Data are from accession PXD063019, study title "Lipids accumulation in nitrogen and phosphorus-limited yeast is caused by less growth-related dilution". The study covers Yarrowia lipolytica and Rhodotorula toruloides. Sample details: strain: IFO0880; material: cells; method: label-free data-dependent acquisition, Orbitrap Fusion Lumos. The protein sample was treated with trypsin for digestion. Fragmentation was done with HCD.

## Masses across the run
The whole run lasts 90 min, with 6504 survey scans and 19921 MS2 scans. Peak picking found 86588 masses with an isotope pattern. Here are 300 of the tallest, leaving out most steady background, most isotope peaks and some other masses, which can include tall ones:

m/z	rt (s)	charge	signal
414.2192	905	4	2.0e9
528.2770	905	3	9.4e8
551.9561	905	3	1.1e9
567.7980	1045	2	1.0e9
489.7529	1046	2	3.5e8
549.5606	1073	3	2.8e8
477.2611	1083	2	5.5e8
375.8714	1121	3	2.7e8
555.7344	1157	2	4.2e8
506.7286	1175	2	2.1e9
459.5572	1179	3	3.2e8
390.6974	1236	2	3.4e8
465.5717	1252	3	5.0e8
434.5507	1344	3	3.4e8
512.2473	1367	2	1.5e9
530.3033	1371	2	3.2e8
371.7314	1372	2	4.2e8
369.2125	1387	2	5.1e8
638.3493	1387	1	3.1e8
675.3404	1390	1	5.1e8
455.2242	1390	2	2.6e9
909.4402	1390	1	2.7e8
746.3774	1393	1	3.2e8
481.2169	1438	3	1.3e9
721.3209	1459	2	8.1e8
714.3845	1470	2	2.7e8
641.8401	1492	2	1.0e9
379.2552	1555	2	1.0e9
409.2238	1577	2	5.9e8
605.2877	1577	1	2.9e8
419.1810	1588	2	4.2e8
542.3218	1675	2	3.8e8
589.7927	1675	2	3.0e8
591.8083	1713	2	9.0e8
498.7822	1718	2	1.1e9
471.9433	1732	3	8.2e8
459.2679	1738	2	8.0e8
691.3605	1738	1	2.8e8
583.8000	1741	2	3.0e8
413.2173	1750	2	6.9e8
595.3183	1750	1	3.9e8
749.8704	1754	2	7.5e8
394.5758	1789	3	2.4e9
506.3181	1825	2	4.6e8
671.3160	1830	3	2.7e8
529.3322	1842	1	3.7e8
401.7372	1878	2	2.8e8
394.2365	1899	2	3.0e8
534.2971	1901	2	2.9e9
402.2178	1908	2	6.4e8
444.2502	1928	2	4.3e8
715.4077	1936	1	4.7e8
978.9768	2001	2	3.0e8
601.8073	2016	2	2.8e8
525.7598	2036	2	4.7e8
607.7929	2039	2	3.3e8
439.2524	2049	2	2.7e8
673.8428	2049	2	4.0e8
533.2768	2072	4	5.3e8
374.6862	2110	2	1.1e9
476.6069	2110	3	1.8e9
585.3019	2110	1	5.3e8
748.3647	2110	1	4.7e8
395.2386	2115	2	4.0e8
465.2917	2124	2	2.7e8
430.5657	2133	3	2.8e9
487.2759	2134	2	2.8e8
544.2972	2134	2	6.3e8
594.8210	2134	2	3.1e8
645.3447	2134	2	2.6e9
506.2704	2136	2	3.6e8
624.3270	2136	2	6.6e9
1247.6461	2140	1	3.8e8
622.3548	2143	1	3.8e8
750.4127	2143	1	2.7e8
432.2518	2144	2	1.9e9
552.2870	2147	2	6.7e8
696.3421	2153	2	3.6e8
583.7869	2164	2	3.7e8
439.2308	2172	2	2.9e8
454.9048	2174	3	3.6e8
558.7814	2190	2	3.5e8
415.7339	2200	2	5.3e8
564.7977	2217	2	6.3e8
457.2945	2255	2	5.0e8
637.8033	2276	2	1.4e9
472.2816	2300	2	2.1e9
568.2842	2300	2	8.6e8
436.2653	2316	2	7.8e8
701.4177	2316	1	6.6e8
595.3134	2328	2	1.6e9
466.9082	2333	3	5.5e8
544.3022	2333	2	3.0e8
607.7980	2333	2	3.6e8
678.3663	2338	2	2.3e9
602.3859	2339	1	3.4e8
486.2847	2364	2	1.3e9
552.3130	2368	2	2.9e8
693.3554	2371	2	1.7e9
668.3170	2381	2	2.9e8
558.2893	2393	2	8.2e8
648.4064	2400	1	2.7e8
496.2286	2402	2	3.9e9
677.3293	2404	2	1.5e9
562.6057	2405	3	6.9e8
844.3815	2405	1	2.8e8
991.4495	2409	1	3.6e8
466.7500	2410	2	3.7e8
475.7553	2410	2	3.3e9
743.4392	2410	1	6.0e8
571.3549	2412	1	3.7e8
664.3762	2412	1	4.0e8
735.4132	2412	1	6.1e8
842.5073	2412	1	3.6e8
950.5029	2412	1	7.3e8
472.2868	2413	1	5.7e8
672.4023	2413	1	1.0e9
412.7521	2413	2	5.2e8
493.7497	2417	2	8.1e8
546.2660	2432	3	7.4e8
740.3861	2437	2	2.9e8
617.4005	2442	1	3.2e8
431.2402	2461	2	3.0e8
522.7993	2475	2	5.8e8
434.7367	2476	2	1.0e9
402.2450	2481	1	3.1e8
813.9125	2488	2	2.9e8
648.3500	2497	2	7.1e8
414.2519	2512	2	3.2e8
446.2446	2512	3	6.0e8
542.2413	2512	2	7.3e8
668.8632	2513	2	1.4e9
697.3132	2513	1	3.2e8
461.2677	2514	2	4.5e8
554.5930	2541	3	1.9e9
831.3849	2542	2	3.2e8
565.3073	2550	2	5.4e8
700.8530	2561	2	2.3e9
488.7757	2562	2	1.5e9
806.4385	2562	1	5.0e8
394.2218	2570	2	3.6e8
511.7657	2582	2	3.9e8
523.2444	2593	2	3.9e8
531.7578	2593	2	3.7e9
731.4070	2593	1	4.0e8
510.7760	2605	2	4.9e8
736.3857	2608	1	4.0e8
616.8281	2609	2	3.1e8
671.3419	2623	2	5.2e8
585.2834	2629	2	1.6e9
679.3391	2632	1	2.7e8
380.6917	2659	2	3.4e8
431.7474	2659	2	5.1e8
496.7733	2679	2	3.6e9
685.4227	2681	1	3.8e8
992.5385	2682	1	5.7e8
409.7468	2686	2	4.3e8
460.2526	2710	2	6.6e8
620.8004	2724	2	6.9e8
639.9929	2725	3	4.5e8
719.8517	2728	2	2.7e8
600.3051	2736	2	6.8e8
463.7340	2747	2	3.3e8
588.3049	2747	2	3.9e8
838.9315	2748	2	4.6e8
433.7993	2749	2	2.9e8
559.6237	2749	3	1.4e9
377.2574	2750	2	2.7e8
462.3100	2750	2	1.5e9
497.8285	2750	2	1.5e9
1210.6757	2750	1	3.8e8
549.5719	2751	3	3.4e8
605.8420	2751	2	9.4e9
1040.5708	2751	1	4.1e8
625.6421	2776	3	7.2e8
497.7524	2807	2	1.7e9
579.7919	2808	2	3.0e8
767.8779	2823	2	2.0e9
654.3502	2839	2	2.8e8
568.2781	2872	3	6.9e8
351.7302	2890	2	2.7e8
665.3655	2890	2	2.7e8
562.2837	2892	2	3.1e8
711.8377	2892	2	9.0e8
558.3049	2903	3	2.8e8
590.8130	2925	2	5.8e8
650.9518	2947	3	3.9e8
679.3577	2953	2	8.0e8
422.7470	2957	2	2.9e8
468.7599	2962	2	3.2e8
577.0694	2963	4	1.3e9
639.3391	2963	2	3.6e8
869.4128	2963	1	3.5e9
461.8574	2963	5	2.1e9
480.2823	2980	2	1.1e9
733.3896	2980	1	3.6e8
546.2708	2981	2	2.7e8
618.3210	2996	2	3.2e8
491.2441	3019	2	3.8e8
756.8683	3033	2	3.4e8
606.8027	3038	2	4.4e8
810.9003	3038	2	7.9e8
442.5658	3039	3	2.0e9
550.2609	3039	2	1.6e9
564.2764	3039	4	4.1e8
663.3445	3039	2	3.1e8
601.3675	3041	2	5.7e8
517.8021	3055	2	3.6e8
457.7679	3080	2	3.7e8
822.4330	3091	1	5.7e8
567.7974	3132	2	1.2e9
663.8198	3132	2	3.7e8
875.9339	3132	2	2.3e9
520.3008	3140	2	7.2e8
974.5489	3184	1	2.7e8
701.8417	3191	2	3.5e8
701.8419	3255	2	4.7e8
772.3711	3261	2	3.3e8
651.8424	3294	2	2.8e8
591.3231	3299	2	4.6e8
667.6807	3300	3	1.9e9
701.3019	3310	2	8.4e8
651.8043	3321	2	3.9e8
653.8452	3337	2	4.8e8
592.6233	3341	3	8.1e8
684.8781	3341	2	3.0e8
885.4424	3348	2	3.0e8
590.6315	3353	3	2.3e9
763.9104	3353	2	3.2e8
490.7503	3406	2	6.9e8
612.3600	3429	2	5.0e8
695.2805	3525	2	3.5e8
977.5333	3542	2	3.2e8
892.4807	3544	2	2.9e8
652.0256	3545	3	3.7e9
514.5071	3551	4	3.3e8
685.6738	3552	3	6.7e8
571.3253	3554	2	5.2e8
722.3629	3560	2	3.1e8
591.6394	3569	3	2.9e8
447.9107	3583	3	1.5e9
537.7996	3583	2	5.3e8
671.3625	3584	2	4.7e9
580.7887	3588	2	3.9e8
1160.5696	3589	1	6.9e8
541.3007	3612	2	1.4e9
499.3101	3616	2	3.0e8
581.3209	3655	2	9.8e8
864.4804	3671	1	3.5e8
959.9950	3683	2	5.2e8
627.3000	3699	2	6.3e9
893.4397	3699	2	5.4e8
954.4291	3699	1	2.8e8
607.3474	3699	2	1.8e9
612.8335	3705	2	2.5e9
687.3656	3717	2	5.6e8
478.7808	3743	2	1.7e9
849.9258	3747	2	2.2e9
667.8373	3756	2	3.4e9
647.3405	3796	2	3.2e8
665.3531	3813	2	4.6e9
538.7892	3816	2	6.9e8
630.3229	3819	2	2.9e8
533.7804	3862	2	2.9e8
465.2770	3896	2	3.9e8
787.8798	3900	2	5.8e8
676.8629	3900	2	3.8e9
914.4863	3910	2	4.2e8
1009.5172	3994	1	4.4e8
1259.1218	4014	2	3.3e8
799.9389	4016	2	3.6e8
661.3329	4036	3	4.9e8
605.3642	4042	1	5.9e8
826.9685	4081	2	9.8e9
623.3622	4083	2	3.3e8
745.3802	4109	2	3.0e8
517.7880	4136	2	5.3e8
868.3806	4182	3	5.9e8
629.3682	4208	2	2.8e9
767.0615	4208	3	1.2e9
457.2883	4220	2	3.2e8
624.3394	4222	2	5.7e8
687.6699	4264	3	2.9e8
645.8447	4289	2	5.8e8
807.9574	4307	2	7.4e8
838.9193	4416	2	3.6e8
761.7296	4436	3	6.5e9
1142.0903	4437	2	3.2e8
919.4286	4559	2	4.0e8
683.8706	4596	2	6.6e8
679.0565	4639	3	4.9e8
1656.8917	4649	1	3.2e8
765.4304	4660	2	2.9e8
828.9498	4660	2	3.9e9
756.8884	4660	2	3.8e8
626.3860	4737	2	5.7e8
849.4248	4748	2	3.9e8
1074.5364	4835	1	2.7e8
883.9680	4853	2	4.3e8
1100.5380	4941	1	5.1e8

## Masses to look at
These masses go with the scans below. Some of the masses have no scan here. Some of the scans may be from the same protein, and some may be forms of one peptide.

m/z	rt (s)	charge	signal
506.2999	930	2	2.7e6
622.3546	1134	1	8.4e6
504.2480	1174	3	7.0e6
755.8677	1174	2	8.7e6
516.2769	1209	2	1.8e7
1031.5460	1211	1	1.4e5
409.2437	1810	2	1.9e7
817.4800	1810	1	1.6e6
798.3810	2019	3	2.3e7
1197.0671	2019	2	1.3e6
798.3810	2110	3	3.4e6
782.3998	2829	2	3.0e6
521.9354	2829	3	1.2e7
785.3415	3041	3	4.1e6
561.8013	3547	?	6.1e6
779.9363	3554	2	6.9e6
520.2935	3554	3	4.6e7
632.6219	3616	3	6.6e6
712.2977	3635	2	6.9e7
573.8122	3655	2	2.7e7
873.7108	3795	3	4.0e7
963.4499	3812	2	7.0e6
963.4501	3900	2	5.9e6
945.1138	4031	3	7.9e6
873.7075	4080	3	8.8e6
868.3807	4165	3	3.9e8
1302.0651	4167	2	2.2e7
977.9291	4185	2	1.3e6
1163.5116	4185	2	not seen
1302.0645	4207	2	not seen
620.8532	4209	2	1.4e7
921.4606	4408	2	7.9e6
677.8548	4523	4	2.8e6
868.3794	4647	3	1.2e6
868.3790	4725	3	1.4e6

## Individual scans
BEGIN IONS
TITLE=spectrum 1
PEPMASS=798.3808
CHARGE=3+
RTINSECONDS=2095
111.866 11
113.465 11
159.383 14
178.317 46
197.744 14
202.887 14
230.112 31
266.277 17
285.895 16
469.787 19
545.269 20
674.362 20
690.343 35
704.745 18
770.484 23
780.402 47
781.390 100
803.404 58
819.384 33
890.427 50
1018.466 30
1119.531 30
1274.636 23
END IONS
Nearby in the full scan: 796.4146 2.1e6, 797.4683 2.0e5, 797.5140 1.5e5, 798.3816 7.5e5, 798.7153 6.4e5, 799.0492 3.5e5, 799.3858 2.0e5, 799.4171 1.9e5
Labelled peaks: 690.343 y6, 819.384 y7 +E, 890.427 y8 +A, 1119.531 y10 +TQ, 674.362 b5, 803.404 b6 +E, 545.269 b9++ +TQG, 230.112 internal TQ
Sequence: RQFELETQGGGATQAEGTQQEK - 0.90
Source protein: DNA helicase (FGENESH: predicted gene_2.97, A0A0K3C8U2)

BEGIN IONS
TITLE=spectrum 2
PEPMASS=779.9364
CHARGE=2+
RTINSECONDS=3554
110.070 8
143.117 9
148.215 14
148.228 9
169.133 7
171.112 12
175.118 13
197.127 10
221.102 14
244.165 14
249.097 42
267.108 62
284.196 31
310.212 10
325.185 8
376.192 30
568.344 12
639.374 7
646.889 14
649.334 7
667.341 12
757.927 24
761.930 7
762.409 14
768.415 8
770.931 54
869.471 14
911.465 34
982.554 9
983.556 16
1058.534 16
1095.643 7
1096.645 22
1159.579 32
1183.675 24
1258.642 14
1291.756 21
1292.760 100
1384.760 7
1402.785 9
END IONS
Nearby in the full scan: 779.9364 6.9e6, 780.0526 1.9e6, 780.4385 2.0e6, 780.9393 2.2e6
Labelled peaks: 175.118 y1 +R, 376.192 y4 +GGS, 171.112 b2 +AV, 284.196 b3 +L, 1183.675 b11, 1384.760 b14 +GGS, 911.465 y9-NH3, 1058.534 y10-NH3, 1159.579 y11-NH3, 1258.642 y12-NH3, 143.117 a2, 770.931 parent-H2O++
Sequence: AVLVTFPIRGEGGSR - 0.90
Source protein: Uncharacterized protein (FGENESH: predicted gene_10.252, A0A0K3CIR1)

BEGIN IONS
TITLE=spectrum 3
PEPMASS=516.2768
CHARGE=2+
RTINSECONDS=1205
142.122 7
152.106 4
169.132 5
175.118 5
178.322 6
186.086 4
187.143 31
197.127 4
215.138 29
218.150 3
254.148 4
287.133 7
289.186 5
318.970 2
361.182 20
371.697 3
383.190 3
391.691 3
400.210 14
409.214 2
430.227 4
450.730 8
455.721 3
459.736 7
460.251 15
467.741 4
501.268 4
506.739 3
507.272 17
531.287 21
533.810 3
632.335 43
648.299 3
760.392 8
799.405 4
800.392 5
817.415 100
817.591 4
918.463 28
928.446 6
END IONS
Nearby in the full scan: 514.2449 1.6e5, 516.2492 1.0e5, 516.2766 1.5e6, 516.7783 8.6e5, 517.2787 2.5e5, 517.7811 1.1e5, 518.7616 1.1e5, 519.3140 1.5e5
Labelled peaks: 175.118 y1 +R, 361.182 y3 +GE, 460.251 y4 +V, 531.287 y5 +A, 632.335 y6 +T, 760.392 y7 +Q, 817.415 y8 +G, 409.214 y8++, 918.463 y9 +T, 459.736 y9++, 215.138 b2 +LT, 501.268 b5 +GQT, 287.133 y2-NH3, 371.697 y7-H2O++, 799.405 y8-H2O, 800.392 y8-NH3, 400.210 y8-H2O++, 450.730 y9-H2O++, 197.127 b2-H2O, 254.148 b3-H2O, 383.190 b4-NH3, 187.143 a2, 507.272 parent-H2O++, 186.086 internal GQ
Sequence: LTGQTAVGER - 0.99
Source protein: DNA helicase (FGENESH: predicted gene_2.97, A0A0K3C8U2)

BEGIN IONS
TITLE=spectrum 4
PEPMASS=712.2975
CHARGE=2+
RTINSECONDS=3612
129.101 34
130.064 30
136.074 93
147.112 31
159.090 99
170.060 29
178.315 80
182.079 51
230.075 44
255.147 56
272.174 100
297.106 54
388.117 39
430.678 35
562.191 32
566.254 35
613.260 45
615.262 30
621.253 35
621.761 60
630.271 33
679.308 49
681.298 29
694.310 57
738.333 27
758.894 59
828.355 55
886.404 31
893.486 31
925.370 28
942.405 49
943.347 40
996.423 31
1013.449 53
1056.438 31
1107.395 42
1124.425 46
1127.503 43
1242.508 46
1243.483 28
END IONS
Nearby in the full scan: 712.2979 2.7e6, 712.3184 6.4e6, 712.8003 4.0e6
Labelled peaks: 182.079 y1 +Y, 297.106 y2 +D, 1124.425 y9, 681.298 b5, 828.355 b6 +F, 942.405 b7 +N, 1013.449 b8 +A, 1127.503 b9 +N, 1242.508 b10 +D, 621.761 b10++, 1107.395 y9-NH3, 925.370 b7-NH3, 996.423 b8-NH3, 272.174 a2, 230.075 internal ND, 136.074 imm. Y, 159.090 imm. W
Sequence: WLDEHFNANDY - 0.99
Source protein: Elongation factor 1-gamma 1 (FGENESH: predicted gene_11.40, A0A0K3CL51)

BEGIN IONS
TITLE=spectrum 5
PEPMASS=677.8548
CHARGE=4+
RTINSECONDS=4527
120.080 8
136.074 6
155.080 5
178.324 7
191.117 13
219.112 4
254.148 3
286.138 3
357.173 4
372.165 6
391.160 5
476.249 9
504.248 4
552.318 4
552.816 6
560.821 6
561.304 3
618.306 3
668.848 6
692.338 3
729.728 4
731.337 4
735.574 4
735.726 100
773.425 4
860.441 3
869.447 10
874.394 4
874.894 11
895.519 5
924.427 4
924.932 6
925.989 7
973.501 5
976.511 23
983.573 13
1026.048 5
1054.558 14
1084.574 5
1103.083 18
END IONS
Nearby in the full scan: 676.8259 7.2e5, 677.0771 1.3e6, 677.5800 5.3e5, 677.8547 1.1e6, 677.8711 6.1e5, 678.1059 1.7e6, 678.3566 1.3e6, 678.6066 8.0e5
Labelled peaks: 561.304 y11++, 869.447 y16++, 925.989 y17++ +I, 976.511 y18++ +T, 1026.048 y19++ +V, 1054.558 y20++ +G, 1103.083 y21++ +P, 735.726 y21+++, 773.425 y22+++ +L, 219.112 b2 +AF, 391.160 b4 +DG, 504.248 b5 +L, 860.441 y16-H2O++, 191.117 a2, 476.249 a5, 155.080 internal PG, 254.148 internal PGV, 286.138 internal DGL, 120.080 imm. F
Sequence: AFDGLPGVTITRPDFPSDSPHGIALK - 0.90
Source protein: BY PROTMAP: gi|647395559|emb|CDR37065.1| RHTO0S02e10374g1_1 [Rhodosporidium toruloides] (FGENESH: predicted gene_1.124, A0A0K3C600)

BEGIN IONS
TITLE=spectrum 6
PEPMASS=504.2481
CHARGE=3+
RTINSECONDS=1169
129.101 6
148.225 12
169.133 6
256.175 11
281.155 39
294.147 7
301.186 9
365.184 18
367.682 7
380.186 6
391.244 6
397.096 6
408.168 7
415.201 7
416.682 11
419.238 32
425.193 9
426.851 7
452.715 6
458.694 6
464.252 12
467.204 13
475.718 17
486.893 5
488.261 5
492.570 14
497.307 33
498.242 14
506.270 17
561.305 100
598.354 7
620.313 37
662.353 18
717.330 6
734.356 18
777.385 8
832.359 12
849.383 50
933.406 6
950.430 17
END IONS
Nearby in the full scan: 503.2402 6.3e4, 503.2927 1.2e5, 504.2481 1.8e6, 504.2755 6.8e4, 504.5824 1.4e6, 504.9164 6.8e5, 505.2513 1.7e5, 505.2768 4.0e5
Labelled peaks: 294.147 y2 +M[Oxidation]K, 365.184 y3 +A, 464.252 y4 +V, 561.305 y5 +P, 281.155 y5++, 662.353 y6 +T, 777.385 y7 +D, 256.175 b2 +RV, 419.238 b3 +Y, 506.270 b4 +S, 620.313 b5 +N, 734.356 b6 +N, 367.682 b6++, 849.383 b7 +D, 425.193 b7++, 950.430 b8 +T, 475.718 b8++, 129.101 y1-H2O, 301.186 y3-CH4SO, 497.307 y5-CH4SO, 598.354 y6-CH4SO, 380.186 y7-H2O++, 488.261 b4-H2O, 717.330 b6-NH3, 832.359 b7-NH3, 416.682 b7-NH3++, 933.406 b8-NH3, 467.204 b8-NH3++, 391.244 a3, 498.242 parent-H2O+++, 415.201 internal PVAM[Oxidation]
Sequence: RVYSNNDTPVAM[Oxidation]K - 0.99
Source protein: Elongation factor 1-gamma 1 (FGENESH: predicted gene_11.40, A0A0K3CL51)

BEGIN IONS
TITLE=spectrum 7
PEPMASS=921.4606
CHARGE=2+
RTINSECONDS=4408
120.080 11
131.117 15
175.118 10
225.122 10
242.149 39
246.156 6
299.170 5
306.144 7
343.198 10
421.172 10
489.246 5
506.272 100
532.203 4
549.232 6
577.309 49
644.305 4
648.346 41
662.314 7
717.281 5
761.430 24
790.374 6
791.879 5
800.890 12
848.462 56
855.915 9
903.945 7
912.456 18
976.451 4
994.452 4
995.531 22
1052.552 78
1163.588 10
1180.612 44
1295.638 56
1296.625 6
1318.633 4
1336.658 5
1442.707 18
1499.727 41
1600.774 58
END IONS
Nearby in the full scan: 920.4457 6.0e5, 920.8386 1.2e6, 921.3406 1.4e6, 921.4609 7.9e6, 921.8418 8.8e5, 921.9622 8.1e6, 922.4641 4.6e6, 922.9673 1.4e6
Labelled peaks: 175.118 y1 +R, 246.156 y2 +A, 506.272 y4 +PY, 577.309 y5 +A, 648.346 y6 +A, 761.430 y7 +L, 848.462 y8 +S, 995.531 y9 +F, 1052.552 y10 +G, 1180.612 y11 +Q, 1295.638 y12 +D, 1442.707 y13 +F, 1499.727 y14 +G, 1600.774 y15 +T, 800.890 y15++, 242.149 b2 +LQ, 343.198 b3 +T, 662.314 b6 +GFD, 790.374 b7 +Q, 1336.658 b13, 489.246 y4-NH3, 1163.588 y11-NH3, 791.879 y15-H2O++, 855.915 y16-H2O++, 225.122 b2-NH3, 644.305 b6-H2O, 976.451 b9-H2O, 1318.633 b13-H2O, 912.456 parent-H2O++, 306.144 internal TGF, 421.172 internal TGFD, 120.080 imm. F
Sequence: LQTGFDQGFSLAAPYAR - 0.99
Source protein: Protein YAE1 (FGENESH: predicted gene_5.287, A0A0K3CI41)

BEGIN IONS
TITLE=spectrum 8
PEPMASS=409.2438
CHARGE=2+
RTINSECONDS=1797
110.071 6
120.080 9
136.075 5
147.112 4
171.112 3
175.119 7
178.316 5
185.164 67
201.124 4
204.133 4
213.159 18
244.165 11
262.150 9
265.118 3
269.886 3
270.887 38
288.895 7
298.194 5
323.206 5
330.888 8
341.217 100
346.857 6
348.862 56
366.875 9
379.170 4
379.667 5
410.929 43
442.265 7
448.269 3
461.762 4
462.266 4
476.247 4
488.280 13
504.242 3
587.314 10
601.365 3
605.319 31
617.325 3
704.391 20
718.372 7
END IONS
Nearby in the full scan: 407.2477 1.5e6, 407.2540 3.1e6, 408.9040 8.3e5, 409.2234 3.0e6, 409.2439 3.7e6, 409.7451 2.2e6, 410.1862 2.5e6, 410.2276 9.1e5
Labelled peaks: 147.112 y1 +K, 244.165 y2 +P, 341.217 y3 +P, 442.265 y4 +T, 704.391 y6 +VY, 213.159 b2 +IV, 323.206 y3-H2O, 587.314 y5-H2O, 185.164 a2, 265.118 internal YT, 136.075 imm. Y
Sequence: IVYTPPK - 0.99
Source protein: Elongation factor 1-gamma 1 (FGENESH: predicted gene_11.40, A0A0K3CL51)

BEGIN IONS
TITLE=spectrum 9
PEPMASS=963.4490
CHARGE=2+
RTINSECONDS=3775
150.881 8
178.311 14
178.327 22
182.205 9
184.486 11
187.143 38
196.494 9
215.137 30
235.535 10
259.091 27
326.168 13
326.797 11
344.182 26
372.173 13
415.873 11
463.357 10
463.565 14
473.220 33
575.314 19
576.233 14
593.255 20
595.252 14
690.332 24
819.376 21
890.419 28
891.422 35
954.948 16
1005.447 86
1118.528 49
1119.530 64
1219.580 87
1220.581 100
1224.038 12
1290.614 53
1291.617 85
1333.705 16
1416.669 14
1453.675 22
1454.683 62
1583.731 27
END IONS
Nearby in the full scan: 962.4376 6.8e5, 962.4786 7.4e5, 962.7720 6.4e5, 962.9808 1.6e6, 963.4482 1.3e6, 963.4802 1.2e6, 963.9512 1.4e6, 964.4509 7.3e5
Labelled peaks: 575.314 y5, 690.332 y6 +D, 819.376 y7 +E, 890.419 y8 +A, 1005.447 y9 +D, 1118.528 y10 +L, 1219.580 y11 +T, 1290.614 y12 +A, 1453.675 y13 +Y, 215.137 b2 +TL, 344.182 b3 +E, 473.220 b4 +E, 326.168 b3-H2O, 187.143 a2, 954.948 parent-NH3++, 259.091 internal EE, 372.173 internal LEE, 1119.530 y10 isotope, 1220.581 y11 isotope
Sequence: TLEEYATLDAEDESLAR - 0.99
Source protein: Rho GDP-dissociation inhibitor (Rt10032_c09g4008, A0A511KHY5)

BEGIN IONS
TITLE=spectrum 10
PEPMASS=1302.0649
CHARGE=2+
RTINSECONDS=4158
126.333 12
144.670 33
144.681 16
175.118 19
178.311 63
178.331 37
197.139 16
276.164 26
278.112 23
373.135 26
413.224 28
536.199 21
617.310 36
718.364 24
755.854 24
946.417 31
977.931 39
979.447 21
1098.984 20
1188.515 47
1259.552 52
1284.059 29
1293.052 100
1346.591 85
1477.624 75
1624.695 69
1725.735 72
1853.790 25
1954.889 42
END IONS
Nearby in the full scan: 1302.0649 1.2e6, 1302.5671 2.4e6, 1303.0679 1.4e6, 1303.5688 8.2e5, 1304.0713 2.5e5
Labelled peaks: 175.118 y1 +R, 276.164 y2 +T, 413.224 y3 +H, 617.310 y5 +GF, 718.364 y6 +T, 946.417 y7 +C[Nethylmaleimide], 1188.515 y9 +NQ, 1259.552 y10 +A, 1346.591 y11 +S, 1477.624 y12 +M, 1624.695 y13 +F, 1725.735 y14 +T, 1853.790 y15 +Q, 1954.889 y16 +T, 977.931 y16++, 1098.984 y18++ +EL, 278.112 b2 +YN, 536.199 b4 +EE, 979.447 b8, 1293.052 parent-H2O++, 373.135 internal NEE
Sequence: YNEELTQTFMSANQC[Nethylmaleimide]TGFHTR - 0.99
Source protein: Elongation factor 1-gamma 1 (FGENESH: predicted gene_11.40, A0A0K3CL51)

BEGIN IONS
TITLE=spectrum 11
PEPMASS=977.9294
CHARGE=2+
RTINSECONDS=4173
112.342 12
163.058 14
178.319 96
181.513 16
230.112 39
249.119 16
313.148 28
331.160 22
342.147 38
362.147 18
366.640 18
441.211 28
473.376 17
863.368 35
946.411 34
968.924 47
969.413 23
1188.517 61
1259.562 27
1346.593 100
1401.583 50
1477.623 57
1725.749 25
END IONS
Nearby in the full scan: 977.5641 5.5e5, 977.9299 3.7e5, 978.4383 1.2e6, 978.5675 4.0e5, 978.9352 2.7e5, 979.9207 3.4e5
Against scan 10, the neutral mass is about 648.27 Da lighter. Recurring here: scan 10's y7, y9, y10, y11, y12 and y14.
Labelled peaks: 946.411 y7, 1188.517 y9 +NQ, 1259.562 y10 +A, 1346.593 y11 +S, 1477.623 y12 +M, 1725.749 y14 +TF, 863.368 y14++, 230.112 b2 +TQ, 331.160 b3 +T, 313.148 b3-H2O, 968.924 parent-H2O++, 969.413 parent-NH3++
Sequence: TQTFMSANQC[Nethylmaleimide]TGFHTR - 0.90
Source protein: Elongation factor 1-gamma 1 (FGENESH: predicted gene_11.40, A0A0K3CL51)

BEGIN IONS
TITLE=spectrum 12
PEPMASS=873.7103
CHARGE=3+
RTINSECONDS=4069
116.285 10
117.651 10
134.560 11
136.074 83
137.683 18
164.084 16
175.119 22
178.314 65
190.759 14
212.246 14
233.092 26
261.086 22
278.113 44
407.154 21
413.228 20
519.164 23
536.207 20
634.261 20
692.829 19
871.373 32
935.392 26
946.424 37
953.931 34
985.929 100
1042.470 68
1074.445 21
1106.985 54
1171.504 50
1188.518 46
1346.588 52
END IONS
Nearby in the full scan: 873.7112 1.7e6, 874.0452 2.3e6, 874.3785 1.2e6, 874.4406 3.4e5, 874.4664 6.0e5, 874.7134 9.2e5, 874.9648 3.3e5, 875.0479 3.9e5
Against scan 10, the neutral mass is about 15.99 Da heavier. The peaks in common include scan 10's b2, b4, y1, y3, y7, y9 and y11. Shifted by that mass, divided by the ion's charge: that scan's y16++ to 985.929, y18++ to 1106.985.
Labelled peaks: 175.119 y1 +R, 413.228 y3 +HT, 946.424 y7, 1188.518 y9 +NQ, 1346.588 y11 +SA, 871.373 y14++ +TFM[Oxidation], 935.392 y15++ +Q, 985.929 y16++ +T, 1042.470 y17++ +L, 1106.985 y18++ +E, 1171.504 y19++ +E, 278.113 b2 +YN, 407.154 b3 +E, 536.207 b4 +E, 953.931 y16-CH4SO++, 261.086 b2-NH3, 519.164 b4-NH3, 136.074 imm. Y
Sequence: YNEELTQTFM[Oxidation]SANQC[Nethylmaleimide]TGFHTR - 0.99
Source protein: Elongation factor 1-gamma 1 (FGENESH: predicted gene_11.40, A0A0K3CL51)

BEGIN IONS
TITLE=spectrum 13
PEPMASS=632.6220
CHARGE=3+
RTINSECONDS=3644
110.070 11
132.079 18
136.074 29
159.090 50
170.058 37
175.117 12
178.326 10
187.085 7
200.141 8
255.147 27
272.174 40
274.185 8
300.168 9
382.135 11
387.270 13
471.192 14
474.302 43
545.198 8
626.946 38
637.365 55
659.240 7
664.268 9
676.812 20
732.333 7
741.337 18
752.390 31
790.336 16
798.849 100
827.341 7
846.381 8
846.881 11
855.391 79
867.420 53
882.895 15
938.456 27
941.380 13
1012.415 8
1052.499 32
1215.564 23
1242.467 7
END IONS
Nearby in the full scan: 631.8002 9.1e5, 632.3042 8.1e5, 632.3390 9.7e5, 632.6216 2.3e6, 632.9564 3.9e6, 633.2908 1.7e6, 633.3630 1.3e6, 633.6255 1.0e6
Labelled peaks: 175.117 y1 +R, 274.185 y2 +V, 387.270 y3 +I, 474.302 y4 +S, 637.365 y5 +Y, 752.390 y6 +D, 867.420 y7 +N[Deamidated], 938.456 y8 +A, 1052.499 y9 +N, 1215.564 y10 +Y, 676.812 y11++ +H, 741.337 y12++ +E, 798.849 y13++ +D, 855.391 y14++ +L, 300.168 b2 +WL, 732.333 y12-H2O++, 790.336 y13-NH3++, 846.381 y14-H2O++, 846.881 y14-NH3++, 941.380 b7-NH3, 471.192 b7-NH3++, 1012.415 b8-NH3, 1242.467 b10-NH3, 272.174 a2, 626.946 parent-NH3+++, 382.135 internal DEH, 545.198 internal DEHY, 110.070 imm. H, 136.074 imm. Y, 159.090 imm. W
Sequence: WLDEHYNAN[Deamidated]DYSIVR - 0.99
Source protein: a variant or close relative of Elongation factor 1-gamma 1 (FGENESH: predicted gene_11.40, A0A0K3CL51)

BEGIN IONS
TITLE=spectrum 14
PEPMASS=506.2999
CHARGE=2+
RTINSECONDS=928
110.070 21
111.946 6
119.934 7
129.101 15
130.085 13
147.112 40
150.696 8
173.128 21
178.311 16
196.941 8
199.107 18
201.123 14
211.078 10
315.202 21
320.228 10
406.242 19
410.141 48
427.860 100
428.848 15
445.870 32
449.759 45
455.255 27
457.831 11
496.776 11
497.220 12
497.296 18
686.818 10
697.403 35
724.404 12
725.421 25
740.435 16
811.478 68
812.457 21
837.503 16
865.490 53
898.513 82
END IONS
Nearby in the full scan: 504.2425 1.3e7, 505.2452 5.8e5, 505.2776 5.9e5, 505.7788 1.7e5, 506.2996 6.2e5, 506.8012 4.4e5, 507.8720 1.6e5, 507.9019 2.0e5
Labelled peaks: 147.112 y1 +K, 315.202 y3 +PA, 740.435 y7, 811.478 y8 +A, 406.242 y8++, 898.513 y9 +S, 449.759 y9++, 201.123 b2 +IS, 697.403 b7, 865.490 b9 +PA, 129.101 y1-H2O, 130.085 y1-NH3, 173.128 a2, 497.296 parent-H2O++
Sequence: ISATRPAPAK - 0.99
Source protein: Putative ribosomal protein (FGENESH: predicted gene_10.2, A0A0K3CI39)

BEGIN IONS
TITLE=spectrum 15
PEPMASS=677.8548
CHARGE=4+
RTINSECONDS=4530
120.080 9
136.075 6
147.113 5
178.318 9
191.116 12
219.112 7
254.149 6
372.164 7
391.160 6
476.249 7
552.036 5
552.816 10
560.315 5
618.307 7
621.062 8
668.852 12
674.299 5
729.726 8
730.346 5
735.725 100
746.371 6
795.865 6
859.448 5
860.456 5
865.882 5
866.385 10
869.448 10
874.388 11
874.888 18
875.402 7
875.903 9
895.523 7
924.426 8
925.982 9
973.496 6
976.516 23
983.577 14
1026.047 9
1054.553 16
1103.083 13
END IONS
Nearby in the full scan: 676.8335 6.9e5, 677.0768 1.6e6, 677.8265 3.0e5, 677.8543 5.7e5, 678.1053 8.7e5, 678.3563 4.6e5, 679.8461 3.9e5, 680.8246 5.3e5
The same precursor as scan 5 and at about the same time. Shared peaks include scan 5's b4, y16++, y17++, y18++, y19++, y20++, y21++ and y21+++.
Labelled peaks: 147.113 y1 +K, 869.448 y16++, 925.982 y17++ +I, 976.516 y18++ +T, 1026.047 y19++ +V, 1054.553 y20++ +G, 1103.083 y21++ +P, 735.725 y21+++, 219.112 b2 +AF, 391.160 b4 +DG, 191.116 a2, 254.149 internal PGV, 120.080 imm. F
Sequence: AFDGLPGVTITRPDFPSDSPHGIALK - 0.90
Source protein: BY PROTMAP: gi|647395559|emb|CDR37065.1| RHTO0S02e10374g1_1 [Rhodosporidium toruloides] (FGENESH: predicted gene_1.124, A0A0K3C600)

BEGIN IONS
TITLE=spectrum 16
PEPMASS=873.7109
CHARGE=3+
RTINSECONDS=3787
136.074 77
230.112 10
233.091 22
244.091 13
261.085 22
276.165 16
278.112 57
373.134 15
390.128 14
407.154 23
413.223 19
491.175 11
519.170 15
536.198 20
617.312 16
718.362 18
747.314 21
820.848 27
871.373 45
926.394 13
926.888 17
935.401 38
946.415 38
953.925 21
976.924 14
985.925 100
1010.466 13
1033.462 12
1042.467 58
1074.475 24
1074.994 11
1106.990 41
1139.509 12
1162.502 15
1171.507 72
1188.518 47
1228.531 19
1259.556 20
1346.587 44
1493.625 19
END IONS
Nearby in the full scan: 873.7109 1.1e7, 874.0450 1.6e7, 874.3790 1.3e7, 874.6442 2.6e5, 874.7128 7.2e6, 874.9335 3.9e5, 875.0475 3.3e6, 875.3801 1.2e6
Same precursor as scan 12, but 5 min earlier. Recurring here: scan 12's y9, y11, y14++, y15++, y16++, y17++, y18++ and y19++.
Labelled peaks: 276.165 y2 +TR, 413.223 y3 +H, 617.312 y5 +GF, 718.362 y6 +T, 946.415 y7 +C[Nethylmaleimide], 1074.475 y8 +Q, 1188.518 y9 +N, 1259.556 y10 +A, 1346.587 y11 +S, 1493.625 y12 +M[Oxidation], 747.314 y12++, 820.848 y13++ +F, 871.373 y14++ +T, 935.401 y15++ +Q, 985.925 y16++ +T, 1042.467 y17++ +L, 1106.990 y18++ +E, 1171.507 y19++ +E, 1228.531 y20++ +N, 278.112 b2 +YN, 407.154 b3 +E, 536.198 b4 +E, 926.394 y15-H2O++, 926.888 y15-NH3++, 953.925 y16-CH4SO++, 976.924 y16-H2O++, 1010.466 y17-CH4SO++, 1033.462 y17-H2O++, 1074.994 y18-CH4SO++, 1139.509 y19-CH4SO++, 1162.502 y19-H2O++, 261.085 b2-NH3, 390.128 b3-NH3, 519.170 b4-NH3, 230.112 internal TQ, 244.091 internal NE, 373.134 internal NEE, 136.074 imm. Y
Sequence: YNEELTQTFM[Oxidation]SANQC[Nethylmaleimide]TGFHTR - 0.99
Source protein: Elongation factor 1-gamma 1 (FGENESH: predicted gene_11.40, A0A0K3CL51)

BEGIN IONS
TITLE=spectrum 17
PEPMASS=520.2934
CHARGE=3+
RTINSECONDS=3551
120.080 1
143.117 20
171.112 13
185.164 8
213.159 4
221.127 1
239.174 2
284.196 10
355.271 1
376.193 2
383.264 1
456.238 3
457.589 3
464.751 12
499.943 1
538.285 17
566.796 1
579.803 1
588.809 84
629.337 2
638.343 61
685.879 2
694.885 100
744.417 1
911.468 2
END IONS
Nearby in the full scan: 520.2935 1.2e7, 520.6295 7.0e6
The same neutral mass as scan 2, in a different charge state and at about the same time. The peaks in common include scan 2's b2, b3 and y4.
Labelled peaks: 376.193 y4, 464.751 y9++, 538.285 y10++ +F, 588.809 y11++ +T, 638.343 y12++ +V, 694.885 y13++ +L, 744.417 y14++ +V, 171.112 b2 +AV, 284.196 b3 +L, 383.264 b4 +V, 911.468 y9-NH3, 456.238 y9-NH3++, 579.803 y11-H2O++, 629.337 y12-H2O++, 685.879 y13-H2O++, 143.117 a2, 355.271 a4, 185.164 internal VL-CO, 213.159 internal VL, 120.080 imm. F
Sequence: AVLVTFPIRGEGGSR - 0.99
Source protein: Uncharacterized protein (FGENESH: predicted gene_10.252, A0A0K3CIR1)

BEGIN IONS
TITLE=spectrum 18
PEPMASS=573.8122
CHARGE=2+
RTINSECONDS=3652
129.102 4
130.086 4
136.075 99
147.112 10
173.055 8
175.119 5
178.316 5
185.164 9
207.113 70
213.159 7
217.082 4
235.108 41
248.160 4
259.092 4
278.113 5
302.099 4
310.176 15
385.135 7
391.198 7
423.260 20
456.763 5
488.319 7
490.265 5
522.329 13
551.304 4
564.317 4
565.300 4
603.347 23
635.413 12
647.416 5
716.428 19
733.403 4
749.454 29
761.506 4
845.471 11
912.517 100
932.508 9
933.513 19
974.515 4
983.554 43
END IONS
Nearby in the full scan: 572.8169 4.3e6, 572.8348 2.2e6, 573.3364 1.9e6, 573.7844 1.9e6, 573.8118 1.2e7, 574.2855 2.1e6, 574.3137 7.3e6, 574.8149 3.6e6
Labelled peaks: 147.112 y1 +K, 310.176 y2 +Y, 423.260 y3 +L, 522.329 y4 +V, 635.413 y5 +L, 749.454 y6 +N, 912.517 y7 +Y, 456.763 y7++, 983.554 y8 +A, 235.108 b2 +YA, 129.102 y1-H2O, 130.086 y1-NH3, 207.113 a2, 565.300 parent-NH3++, 185.164 internal LV-CO, 213.159 internal LV, 278.113 internal YN, 391.198 internal YNL, 490.265 internal YNLV, 136.075 imm. Y
Sequence: YAYNLVLYK - 0.99
Source protein: RHTO0S03e00342g1_1 (RHTO0S_03e00342g, A0A061AJU4)
Another precursor seems to contribute: GDEELDSLIR, charge 2, m/z 573.78; its peaks: 173.055 b2, 175.119 y1, 302.099 b3, 488.319 y4, 603.347 y5, 716.428 y6, 845.471 y7, 974.515 y8

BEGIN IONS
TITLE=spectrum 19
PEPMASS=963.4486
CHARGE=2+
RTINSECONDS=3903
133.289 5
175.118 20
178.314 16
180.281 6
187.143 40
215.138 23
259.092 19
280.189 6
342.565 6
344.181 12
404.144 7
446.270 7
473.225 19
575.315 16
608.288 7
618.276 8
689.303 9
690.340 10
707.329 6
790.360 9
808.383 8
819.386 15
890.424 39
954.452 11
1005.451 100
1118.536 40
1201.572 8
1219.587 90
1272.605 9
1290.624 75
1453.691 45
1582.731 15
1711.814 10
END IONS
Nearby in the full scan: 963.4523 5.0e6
The same precursor as scan 9, but 2 min later. The peaks in common include scan 9's y6, y7, y8, y9, y10, y11, y12 and y13.
Labelled peaks: 175.118 y1 +R, 446.270 y4 +SLA, 575.315 y5 +E, 690.340 y6 +D, 819.386 y7 +E, 890.424 y8 +A, 1005.451 y9 +D, 1118.536 y10 +L, 1219.587 y11 +T, 1290.624 y12 +A, 1453.691 y13 +Y, 1582.731 y14 +E, 215.138 b2 +TL, 344.181 b3 +E, 473.225 b4 +E, 707.329 b6 +YA, 808.383 b7 +T, 1201.572 y11-H2O, 1272.605 y12-H2O, 618.276 b5-H2O, 790.360 b7-H2O, 187.143 a2, 954.452 parent-H2O++, 259.092 internal EE
Sequence: TLEEYATLDAEDESLAR - 0.99
Source protein: Rho GDP-dissociation inhibitor (Rt10032_c09g4008, A0A511KHY5)

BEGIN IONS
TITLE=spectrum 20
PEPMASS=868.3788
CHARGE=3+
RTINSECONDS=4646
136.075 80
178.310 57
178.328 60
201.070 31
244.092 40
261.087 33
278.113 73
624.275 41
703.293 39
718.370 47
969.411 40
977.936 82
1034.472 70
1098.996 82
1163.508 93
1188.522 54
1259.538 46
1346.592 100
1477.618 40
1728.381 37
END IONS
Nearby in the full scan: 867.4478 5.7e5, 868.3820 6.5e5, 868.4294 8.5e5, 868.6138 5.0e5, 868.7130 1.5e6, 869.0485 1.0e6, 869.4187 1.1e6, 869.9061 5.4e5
Same neutral mass as scan 10, in a different charge state, but 8 min later. Shared peaks include scan 10's b2, y6, y9, y10, y11, y12, y16++ and y18++.
Labelled peaks: 718.370 y6, 1188.522 y9 +NQC[Nethylmaleimide], 1259.538 y10 +A, 1346.592 y11 +S, 1477.618 y12 +M, 977.936 y16++, 1034.472 y17++ +L, 1098.996 y18++ +E, 1163.508 y19++ +E, 278.113 b2 +YN, 969.411 y16-NH3++, 261.087 b2-NH3, 244.092 internal NE, 136.075 imm. Y
Sequence: YNEELTQTFMSANQC[Nethylmaleimide]TGFHTR - 0.90
Source protein: Elongation factor 1-gamma 1 (FGENESH: predicted gene_11.40, A0A0K3CL51)

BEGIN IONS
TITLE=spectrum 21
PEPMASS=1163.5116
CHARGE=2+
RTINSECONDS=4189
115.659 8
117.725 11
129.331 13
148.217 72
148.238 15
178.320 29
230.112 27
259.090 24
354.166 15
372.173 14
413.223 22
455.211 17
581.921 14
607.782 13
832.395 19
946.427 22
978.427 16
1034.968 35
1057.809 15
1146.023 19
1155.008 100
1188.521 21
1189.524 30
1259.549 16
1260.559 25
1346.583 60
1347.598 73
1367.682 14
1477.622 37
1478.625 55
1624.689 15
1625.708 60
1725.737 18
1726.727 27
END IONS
Against scan 20, the neutral mass is about 277.11 Da lighter. Shared peaks include that scan's y9, y10, y11 and y12.
Labelled peaks: 413.223 y3 +HTR, 1188.521 y9, 1259.549 y10 +A, 1346.583 y11 +S, 1477.622 y12 +M, 1624.689 y13 +F, 1725.737 y14 +T, 259.090 b2 +EE, 372.173 b3 +L, 354.166 b3-H2O, 455.211 b4-H2O, 1189.524 y9 isotope, 1347.598 y11 isotope, 1478.625 y12 isotope, 1726.727 y14 isotope
Sequence: EELTQTFMSANQC[Nethylmaleimide]TGFHTR - 0.99
Source protein: Elongation factor 1-gamma 1 (FGENESH: predicted gene_11.40, A0A0K3CL51)

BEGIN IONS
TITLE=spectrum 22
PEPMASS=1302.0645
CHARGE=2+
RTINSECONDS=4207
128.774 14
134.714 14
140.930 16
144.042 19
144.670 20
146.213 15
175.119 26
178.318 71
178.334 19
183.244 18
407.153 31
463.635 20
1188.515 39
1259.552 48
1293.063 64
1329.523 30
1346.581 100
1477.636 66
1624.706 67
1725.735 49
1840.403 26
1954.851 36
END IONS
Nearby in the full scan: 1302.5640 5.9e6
The same neutral mass as scan 20, at another charge, but 7 min earlier. The peaks in common include scan 20's y9, y10, y11 and y12.
Labelled peaks: 175.119 y1 +R, 1188.515 y9, 1259.552 y10 +A, 1346.581 y11 +S, 1477.636 y12 +M, 1624.706 y13 +F, 1725.735 y14 +T, 1954.851 y16 +TQ, 407.153 b3 +YNE, 1293.063 parent-H2O++
Sequence: YNEELTQTFMSANQC[Nethylmaleimide]TGFHTR - 0.90
Source protein: Elongation factor 1-gamma 1 (FGENESH: predicted gene_11.40, A0A0K3CL51)

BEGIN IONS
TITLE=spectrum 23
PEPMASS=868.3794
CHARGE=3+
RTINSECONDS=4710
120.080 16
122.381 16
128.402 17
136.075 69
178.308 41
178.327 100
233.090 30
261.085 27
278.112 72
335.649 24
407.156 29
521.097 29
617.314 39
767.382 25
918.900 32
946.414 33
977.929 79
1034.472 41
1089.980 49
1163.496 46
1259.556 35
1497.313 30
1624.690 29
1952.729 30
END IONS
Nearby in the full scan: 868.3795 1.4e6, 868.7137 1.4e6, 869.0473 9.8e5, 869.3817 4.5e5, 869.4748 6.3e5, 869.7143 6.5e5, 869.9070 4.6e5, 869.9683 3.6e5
Same neutral mass as scan 10, at another charge, but 9 min later. Shared peaks include that scan's b2, y5, y7, y10, y13 and y16++.
Labelled peaks: 617.314 y5, 946.414 y7 +C[Nethylmaleimide]T, 1259.556 y10 +ANQ, 1624.690 y13 +FMS, 977.929 y16++ +TQT, 1034.472 y17++ +L, 1163.496 y19++ +EE, 278.112 b2 +YN, 407.156 b3 +E, 918.900 y15-NH3++, 1089.980 y18-H2O++, 261.085 b2-NH3, 120.080 imm. F, 136.075 imm. Y
Sequence: YNEELTQTFMSANQC[Nethylmaleimide]TGFHTR - 0.90
Source protein: Elongation factor 1-gamma 1 (FGENESH: predicted gene_11.40, A0A0K3CL51)

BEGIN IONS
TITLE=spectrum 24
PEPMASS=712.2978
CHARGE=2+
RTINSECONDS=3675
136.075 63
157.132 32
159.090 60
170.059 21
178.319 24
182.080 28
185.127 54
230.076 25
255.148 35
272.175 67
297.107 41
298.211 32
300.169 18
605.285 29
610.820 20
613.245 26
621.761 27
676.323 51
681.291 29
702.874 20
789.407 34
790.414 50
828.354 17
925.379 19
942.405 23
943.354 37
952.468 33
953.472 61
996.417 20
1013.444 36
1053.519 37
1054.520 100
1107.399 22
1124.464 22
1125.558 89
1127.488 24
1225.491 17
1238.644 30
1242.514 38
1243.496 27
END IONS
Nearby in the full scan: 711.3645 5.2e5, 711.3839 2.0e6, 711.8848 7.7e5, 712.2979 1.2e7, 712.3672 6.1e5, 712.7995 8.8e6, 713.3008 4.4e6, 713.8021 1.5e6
Same precursor as scan 4. Recurring here: scan 4's b5, b7, b8, b9, b10, b10++, y1 and y2.
Labelled peaks: 182.080 y1 +Y, 297.107 y2 +D, 300.169 b2 +WL, 681.291 b5 +DEH, 942.405 b7 +FN, 1013.444 b8 +A, 1127.488 b9 +N, 1242.514 b10 +D, 621.761 b10++, 1107.399 y9-NH3, 925.379 b7-NH3, 996.417 b8-NH3, 1225.491 b10-NH3, 613.245 b10-NH3++, 272.175 a2, 136.075 imm. Y, 159.090 imm. W
Sequence: WLDEHFNANDY - 0.99
Source protein: Elongation factor 1-gamma 1 (FGENESH: predicted gene_11.40, A0A0K3CL51)

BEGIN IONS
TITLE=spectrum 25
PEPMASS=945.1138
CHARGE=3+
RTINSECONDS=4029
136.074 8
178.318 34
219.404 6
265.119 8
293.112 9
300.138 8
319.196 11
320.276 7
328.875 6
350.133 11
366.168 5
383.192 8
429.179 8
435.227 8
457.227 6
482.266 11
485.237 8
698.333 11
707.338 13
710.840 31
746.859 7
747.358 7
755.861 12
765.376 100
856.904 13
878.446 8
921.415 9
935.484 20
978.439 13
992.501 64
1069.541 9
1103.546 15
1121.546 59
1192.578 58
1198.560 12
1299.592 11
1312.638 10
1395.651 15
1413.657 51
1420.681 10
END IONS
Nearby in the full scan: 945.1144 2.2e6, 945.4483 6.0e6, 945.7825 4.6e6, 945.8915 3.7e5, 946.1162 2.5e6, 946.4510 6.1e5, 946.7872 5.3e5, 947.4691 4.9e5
Labelled peaks: 319.196 y3 +TAK, 482.266 y4 +Y, 765.376 y7 +PAD, 383.192 y7++, 878.446 y8 +L, 935.484 y9 +G, 992.501 y10 +G, 1121.546 y11 +E, 1192.578 y12 +A, 1420.681 y14 +PM, 710.840 y14++, 293.112 b2 +YE, 350.133 b3 +G, 1069.541 b9, 1198.560 b10 +E, 1413.657 b12 +TN, 707.338 b12++, 755.861 b13++ +P, 856.904 b15++ +MA, 921.415 b16++ +E, 978.439 b18++ +GG, 747.358 y7-H2O, 1103.546 y11-H2O, 1395.651 b12-H2O, 698.333 b12-H2O++, 746.859 b13-H2O++, 1299.592 b24-H2O++, 265.119 a2, 300.138 internal PMA, 429.179 internal PMAE, 136.074 imm. Y
Sequence: YEGIQLEHVETNPMAEGGLPADYTAK - 0.99
Source protein: a variant or close relative of Elongation factor 1-gamma 1 (FGENESH: predicted gene_11.40, A0A0K3CL51)

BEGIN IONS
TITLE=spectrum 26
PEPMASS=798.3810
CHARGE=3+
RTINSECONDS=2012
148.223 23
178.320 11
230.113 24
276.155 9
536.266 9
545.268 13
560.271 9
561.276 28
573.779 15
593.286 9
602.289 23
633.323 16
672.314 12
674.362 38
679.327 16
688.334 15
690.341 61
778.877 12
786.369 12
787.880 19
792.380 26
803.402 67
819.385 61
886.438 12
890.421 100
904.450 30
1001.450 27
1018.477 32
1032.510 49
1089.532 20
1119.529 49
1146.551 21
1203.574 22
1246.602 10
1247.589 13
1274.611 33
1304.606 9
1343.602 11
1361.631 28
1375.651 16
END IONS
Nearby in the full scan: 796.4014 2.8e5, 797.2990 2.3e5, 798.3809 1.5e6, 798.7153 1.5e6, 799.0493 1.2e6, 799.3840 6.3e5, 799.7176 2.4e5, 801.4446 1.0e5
The same precursor as scan 1. The peaks in common include that scan's b5, b6, b9++, y6, y7, y8 and y10.
Labelled peaks: 276.155 y2 +EK, 633.323 y5 +TQQ, 690.341 y6 +G, 819.385 y7 +E, 890.421 y8 +A, 1018.477 y9 +Q, 1119.529 y10 +T, 560.271 y10++, 1247.589 y12 +GA, 1304.606 y13 +G, 1361.631 y14 +G, 561.276 b4, 674.362 b5 +L, 803.402 b6 +E, 904.450 b7 +T, 1032.510 b8 +Q, 1089.532 b9 +G, 545.268 b9++, 1146.551 b10 +G, 573.779 b10++, 1203.574 b11 +G, 602.289 b11++, 1274.611 b12 +A, 1375.651 b13 +T, 688.334 b13++, 787.880 b15++ +QA, 1001.450 y9-NH3, 672.314 y14-H2O++, 786.369 b6-NH3, 886.438 b7-H2O, 536.266 b9-H2O++, 593.286 b11-H2O++, 679.327 b13-H2O++, 778.877 b15-H2O++, 792.380 parent-H2O+++, 230.113 internal TQ
Sequence: RQFELETQGGGATQAEGTQQEK - 0.99
Source protein: DNA helicase (FGENESH: predicted gene_2.97, A0A0K3C8U2)

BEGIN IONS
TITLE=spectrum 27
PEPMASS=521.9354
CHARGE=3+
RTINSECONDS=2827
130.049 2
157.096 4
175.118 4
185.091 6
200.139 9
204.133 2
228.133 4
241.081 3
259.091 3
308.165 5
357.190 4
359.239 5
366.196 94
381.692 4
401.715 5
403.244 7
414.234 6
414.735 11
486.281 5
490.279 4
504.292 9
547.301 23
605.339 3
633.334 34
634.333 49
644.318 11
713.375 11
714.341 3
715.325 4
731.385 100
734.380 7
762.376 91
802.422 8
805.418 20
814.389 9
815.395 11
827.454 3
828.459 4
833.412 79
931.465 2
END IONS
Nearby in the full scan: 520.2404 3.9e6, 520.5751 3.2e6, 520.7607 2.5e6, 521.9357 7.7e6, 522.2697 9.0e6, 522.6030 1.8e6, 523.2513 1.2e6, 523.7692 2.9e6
Labelled peaks: 175.118 y1 +R, 359.239 y3 +LA, 490.279 y4 +M, 547.301 y5 +G, 634.333 y6 +S, 731.385 y7 +P, 366.196 y7++, 802.422 y8 +A, 401.715 y8++, 931.465 y9 +E, 403.244 b3 +RFV, 504.292 b4 +T, 633.334 b5 +E, 762.376 b6 +E, 381.692 b6++, 833.412 b7 +A, 713.375 y7-H2O, 357.190 y7-H2O++, 486.281 b4-H2O, 308.165 b5-H2O++, 815.395 b7-H2O, 605.339 a5, 734.380 a6, 805.418 a7, 157.096 internal PS-CO, 185.091 internal PS, 241.081 internal EE-H2O, 259.091 internal EE
Sequence: RFVTEEAPSGMLAR - 0.99
Source protein: Rho GDP-dissociation inhibitor (Rt10032_c09g4008, A0A511KHY5)

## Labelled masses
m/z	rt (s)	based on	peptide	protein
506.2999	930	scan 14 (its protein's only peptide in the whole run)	ISATRPAPAK	Putative ribosomal protein (A0A0K3CI39) (rests on one peptide)
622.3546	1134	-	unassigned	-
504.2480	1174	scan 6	RVYSNNDTPVAM[Oxidation]K	Elongation factor 1-gamma 1 (A0A0K3CL51)
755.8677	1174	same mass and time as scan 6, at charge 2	RVYSNNDTPVAM[Oxidation]K	Elongation factor 1-gamma 1 (A0A0K3CL51)
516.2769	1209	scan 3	LTGQTAVGER	DNA helicase (A0A0K3C8U2)
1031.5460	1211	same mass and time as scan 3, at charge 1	LTGQTAVGER	DNA helicase (A0A0K3C8U2)
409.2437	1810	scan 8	IVYTPPK	Elongation factor 1-gamma 1 (A0A0K3CL51)
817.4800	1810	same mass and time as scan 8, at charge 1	IVYTPPK	Elongation factor 1-gamma 1 (A0A0K3CL51)
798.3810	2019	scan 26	RQFELETQGGGATQAEGTQQEK	DNA helicase (A0A0K3C8U2)
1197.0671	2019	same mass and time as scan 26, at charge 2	RQFELETQGGGATQAEGTQQEK	DNA helicase (A0A0K3C8U2)
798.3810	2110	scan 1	RQFELETQGGGATQAEGTQQEK	DNA helicase (A0A0K3C8U2)
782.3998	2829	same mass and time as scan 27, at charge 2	RFVTEEAPSGMLAR	Rho GDP-dissociation inhibitor (A0A511KHY5)
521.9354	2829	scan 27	RFVTEEAPSGMLAR	Rho GDP-dissociation inhibitor (A0A511KHY5)
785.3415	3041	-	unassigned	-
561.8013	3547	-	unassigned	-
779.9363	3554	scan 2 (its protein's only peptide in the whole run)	AVLVTFPIRGEGGSR	Uncharacterized protein (A0A0K3CIR1) (rests on one peptide)
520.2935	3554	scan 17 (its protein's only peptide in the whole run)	AVLVTFPIRGEGGSR	Uncharacterized protein (A0A0K3CIR1) (rests on one peptide)
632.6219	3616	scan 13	WLDEHYNAN[Deamidated]DYSIVR	a variant or close relative of Elongation factor 1-gamma 1 (A0A0K3CL51)
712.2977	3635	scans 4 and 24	WLDEHFNANDY	Elongation factor 1-gamma 1 (A0A0K3CL51)
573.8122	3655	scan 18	YAYNLVLYK	RHTO0S03e00342g1_1 (A0A061AJU4)
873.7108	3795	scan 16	YNEELTQTFM[Oxidation]SANQC[Nethylmaleimide]TGFHTR	Elongation factor 1-gamma 1 (A0A0K3CL51)
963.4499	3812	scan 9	TLEEYATLDAEDESLAR	Rho GDP-dissociation inhibitor (A0A511KHY5)
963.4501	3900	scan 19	TLEEYATLDAEDESLAR	Rho GDP-dissociation inhibitor (A0A511KHY5)
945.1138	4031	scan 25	YEGIQLEHVETNPMAEGGLPADYTAK	a variant or close relative of Elongation factor 1-gamma 1 (A0A0K3CL51)
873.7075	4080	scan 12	YNEELTQTFM[Oxidation]SANQC[Nethylmaleimide]TGFHTR	Elongation factor 1-gamma 1 (A0A0K3CL51)
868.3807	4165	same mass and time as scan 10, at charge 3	YNEELTQTFMSANQC[Nethylmaleimide]TGFHTR	Elongation factor 1-gamma 1 (A0A0K3CL51)
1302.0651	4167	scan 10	YNEELTQTFMSANQC[Nethylmaleimide]TGFHTR	Elongation factor 1-gamma 1 (A0A0K3CL51)
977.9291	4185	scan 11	TQTFMSANQC[Nethylmaleimide]TGFHTR	Elongation factor 1-gamma 1 (A0A0K3CL51)
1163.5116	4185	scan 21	EELTQTFMSANQC[Nethylmaleimide]TGFHTR	Elongation factor 1-gamma 1 (A0A0K3CL51)
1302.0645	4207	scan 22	YNEELTQTFMSANQC[Nethylmaleimide]TGFHTR	Elongation factor 1-gamma 1 (A0A0K3CL51)
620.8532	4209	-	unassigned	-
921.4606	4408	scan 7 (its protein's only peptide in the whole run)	LQTGFDQGFSLAAPYAR	Protein YAE1 (A0A0K3CI41) (rests on one peptide)
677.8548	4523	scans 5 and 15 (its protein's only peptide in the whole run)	AFDGLPGVTITRPDFPSDSPHGIALK	BY PROTMAP: gi|647395559|emb|CDR37065.1| RHTO0S02e10374g1_1 [Rhodosporidium toruloides] (A0A0K3C600) (rests on one peptide)
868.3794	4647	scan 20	YNEELTQTFMSANQC[Nethylmaleimide]TGFHTR	Elongation factor 1-gamma 1 (A0A0K3CL51)
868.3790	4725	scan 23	YNEELTQTFMSANQC[Nethylmaleimide]TGFHTR	Elongation factor 1-gamma 1 (A0A0K3CL51)

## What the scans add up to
- Scans 1, 3 and 26: 2 peptides of DNA helicase (FGENESH: predicted gene_2.97, A0A0K3C8U2). These scans cover residues 1147-1156 and 1286-1307 of its 1311 residues.
- Scans 4, 6, 8, 10, 11, 12, 13, 16, 20, 21, 22, 23, 24 and 25: 8 peptides of Elongation factor 1-gamma 1 (FGENESH: predicted gene_11.40, A0A0K3CL51) or of its close relatives.
- Scans 9, 19 and 27: 2 peptides of Rho GDP-dissociation inhibitor (Rt10032_c09g4008, A0A511KHY5). These scans cover residues 31-47 and 159-172 of its 203 residues.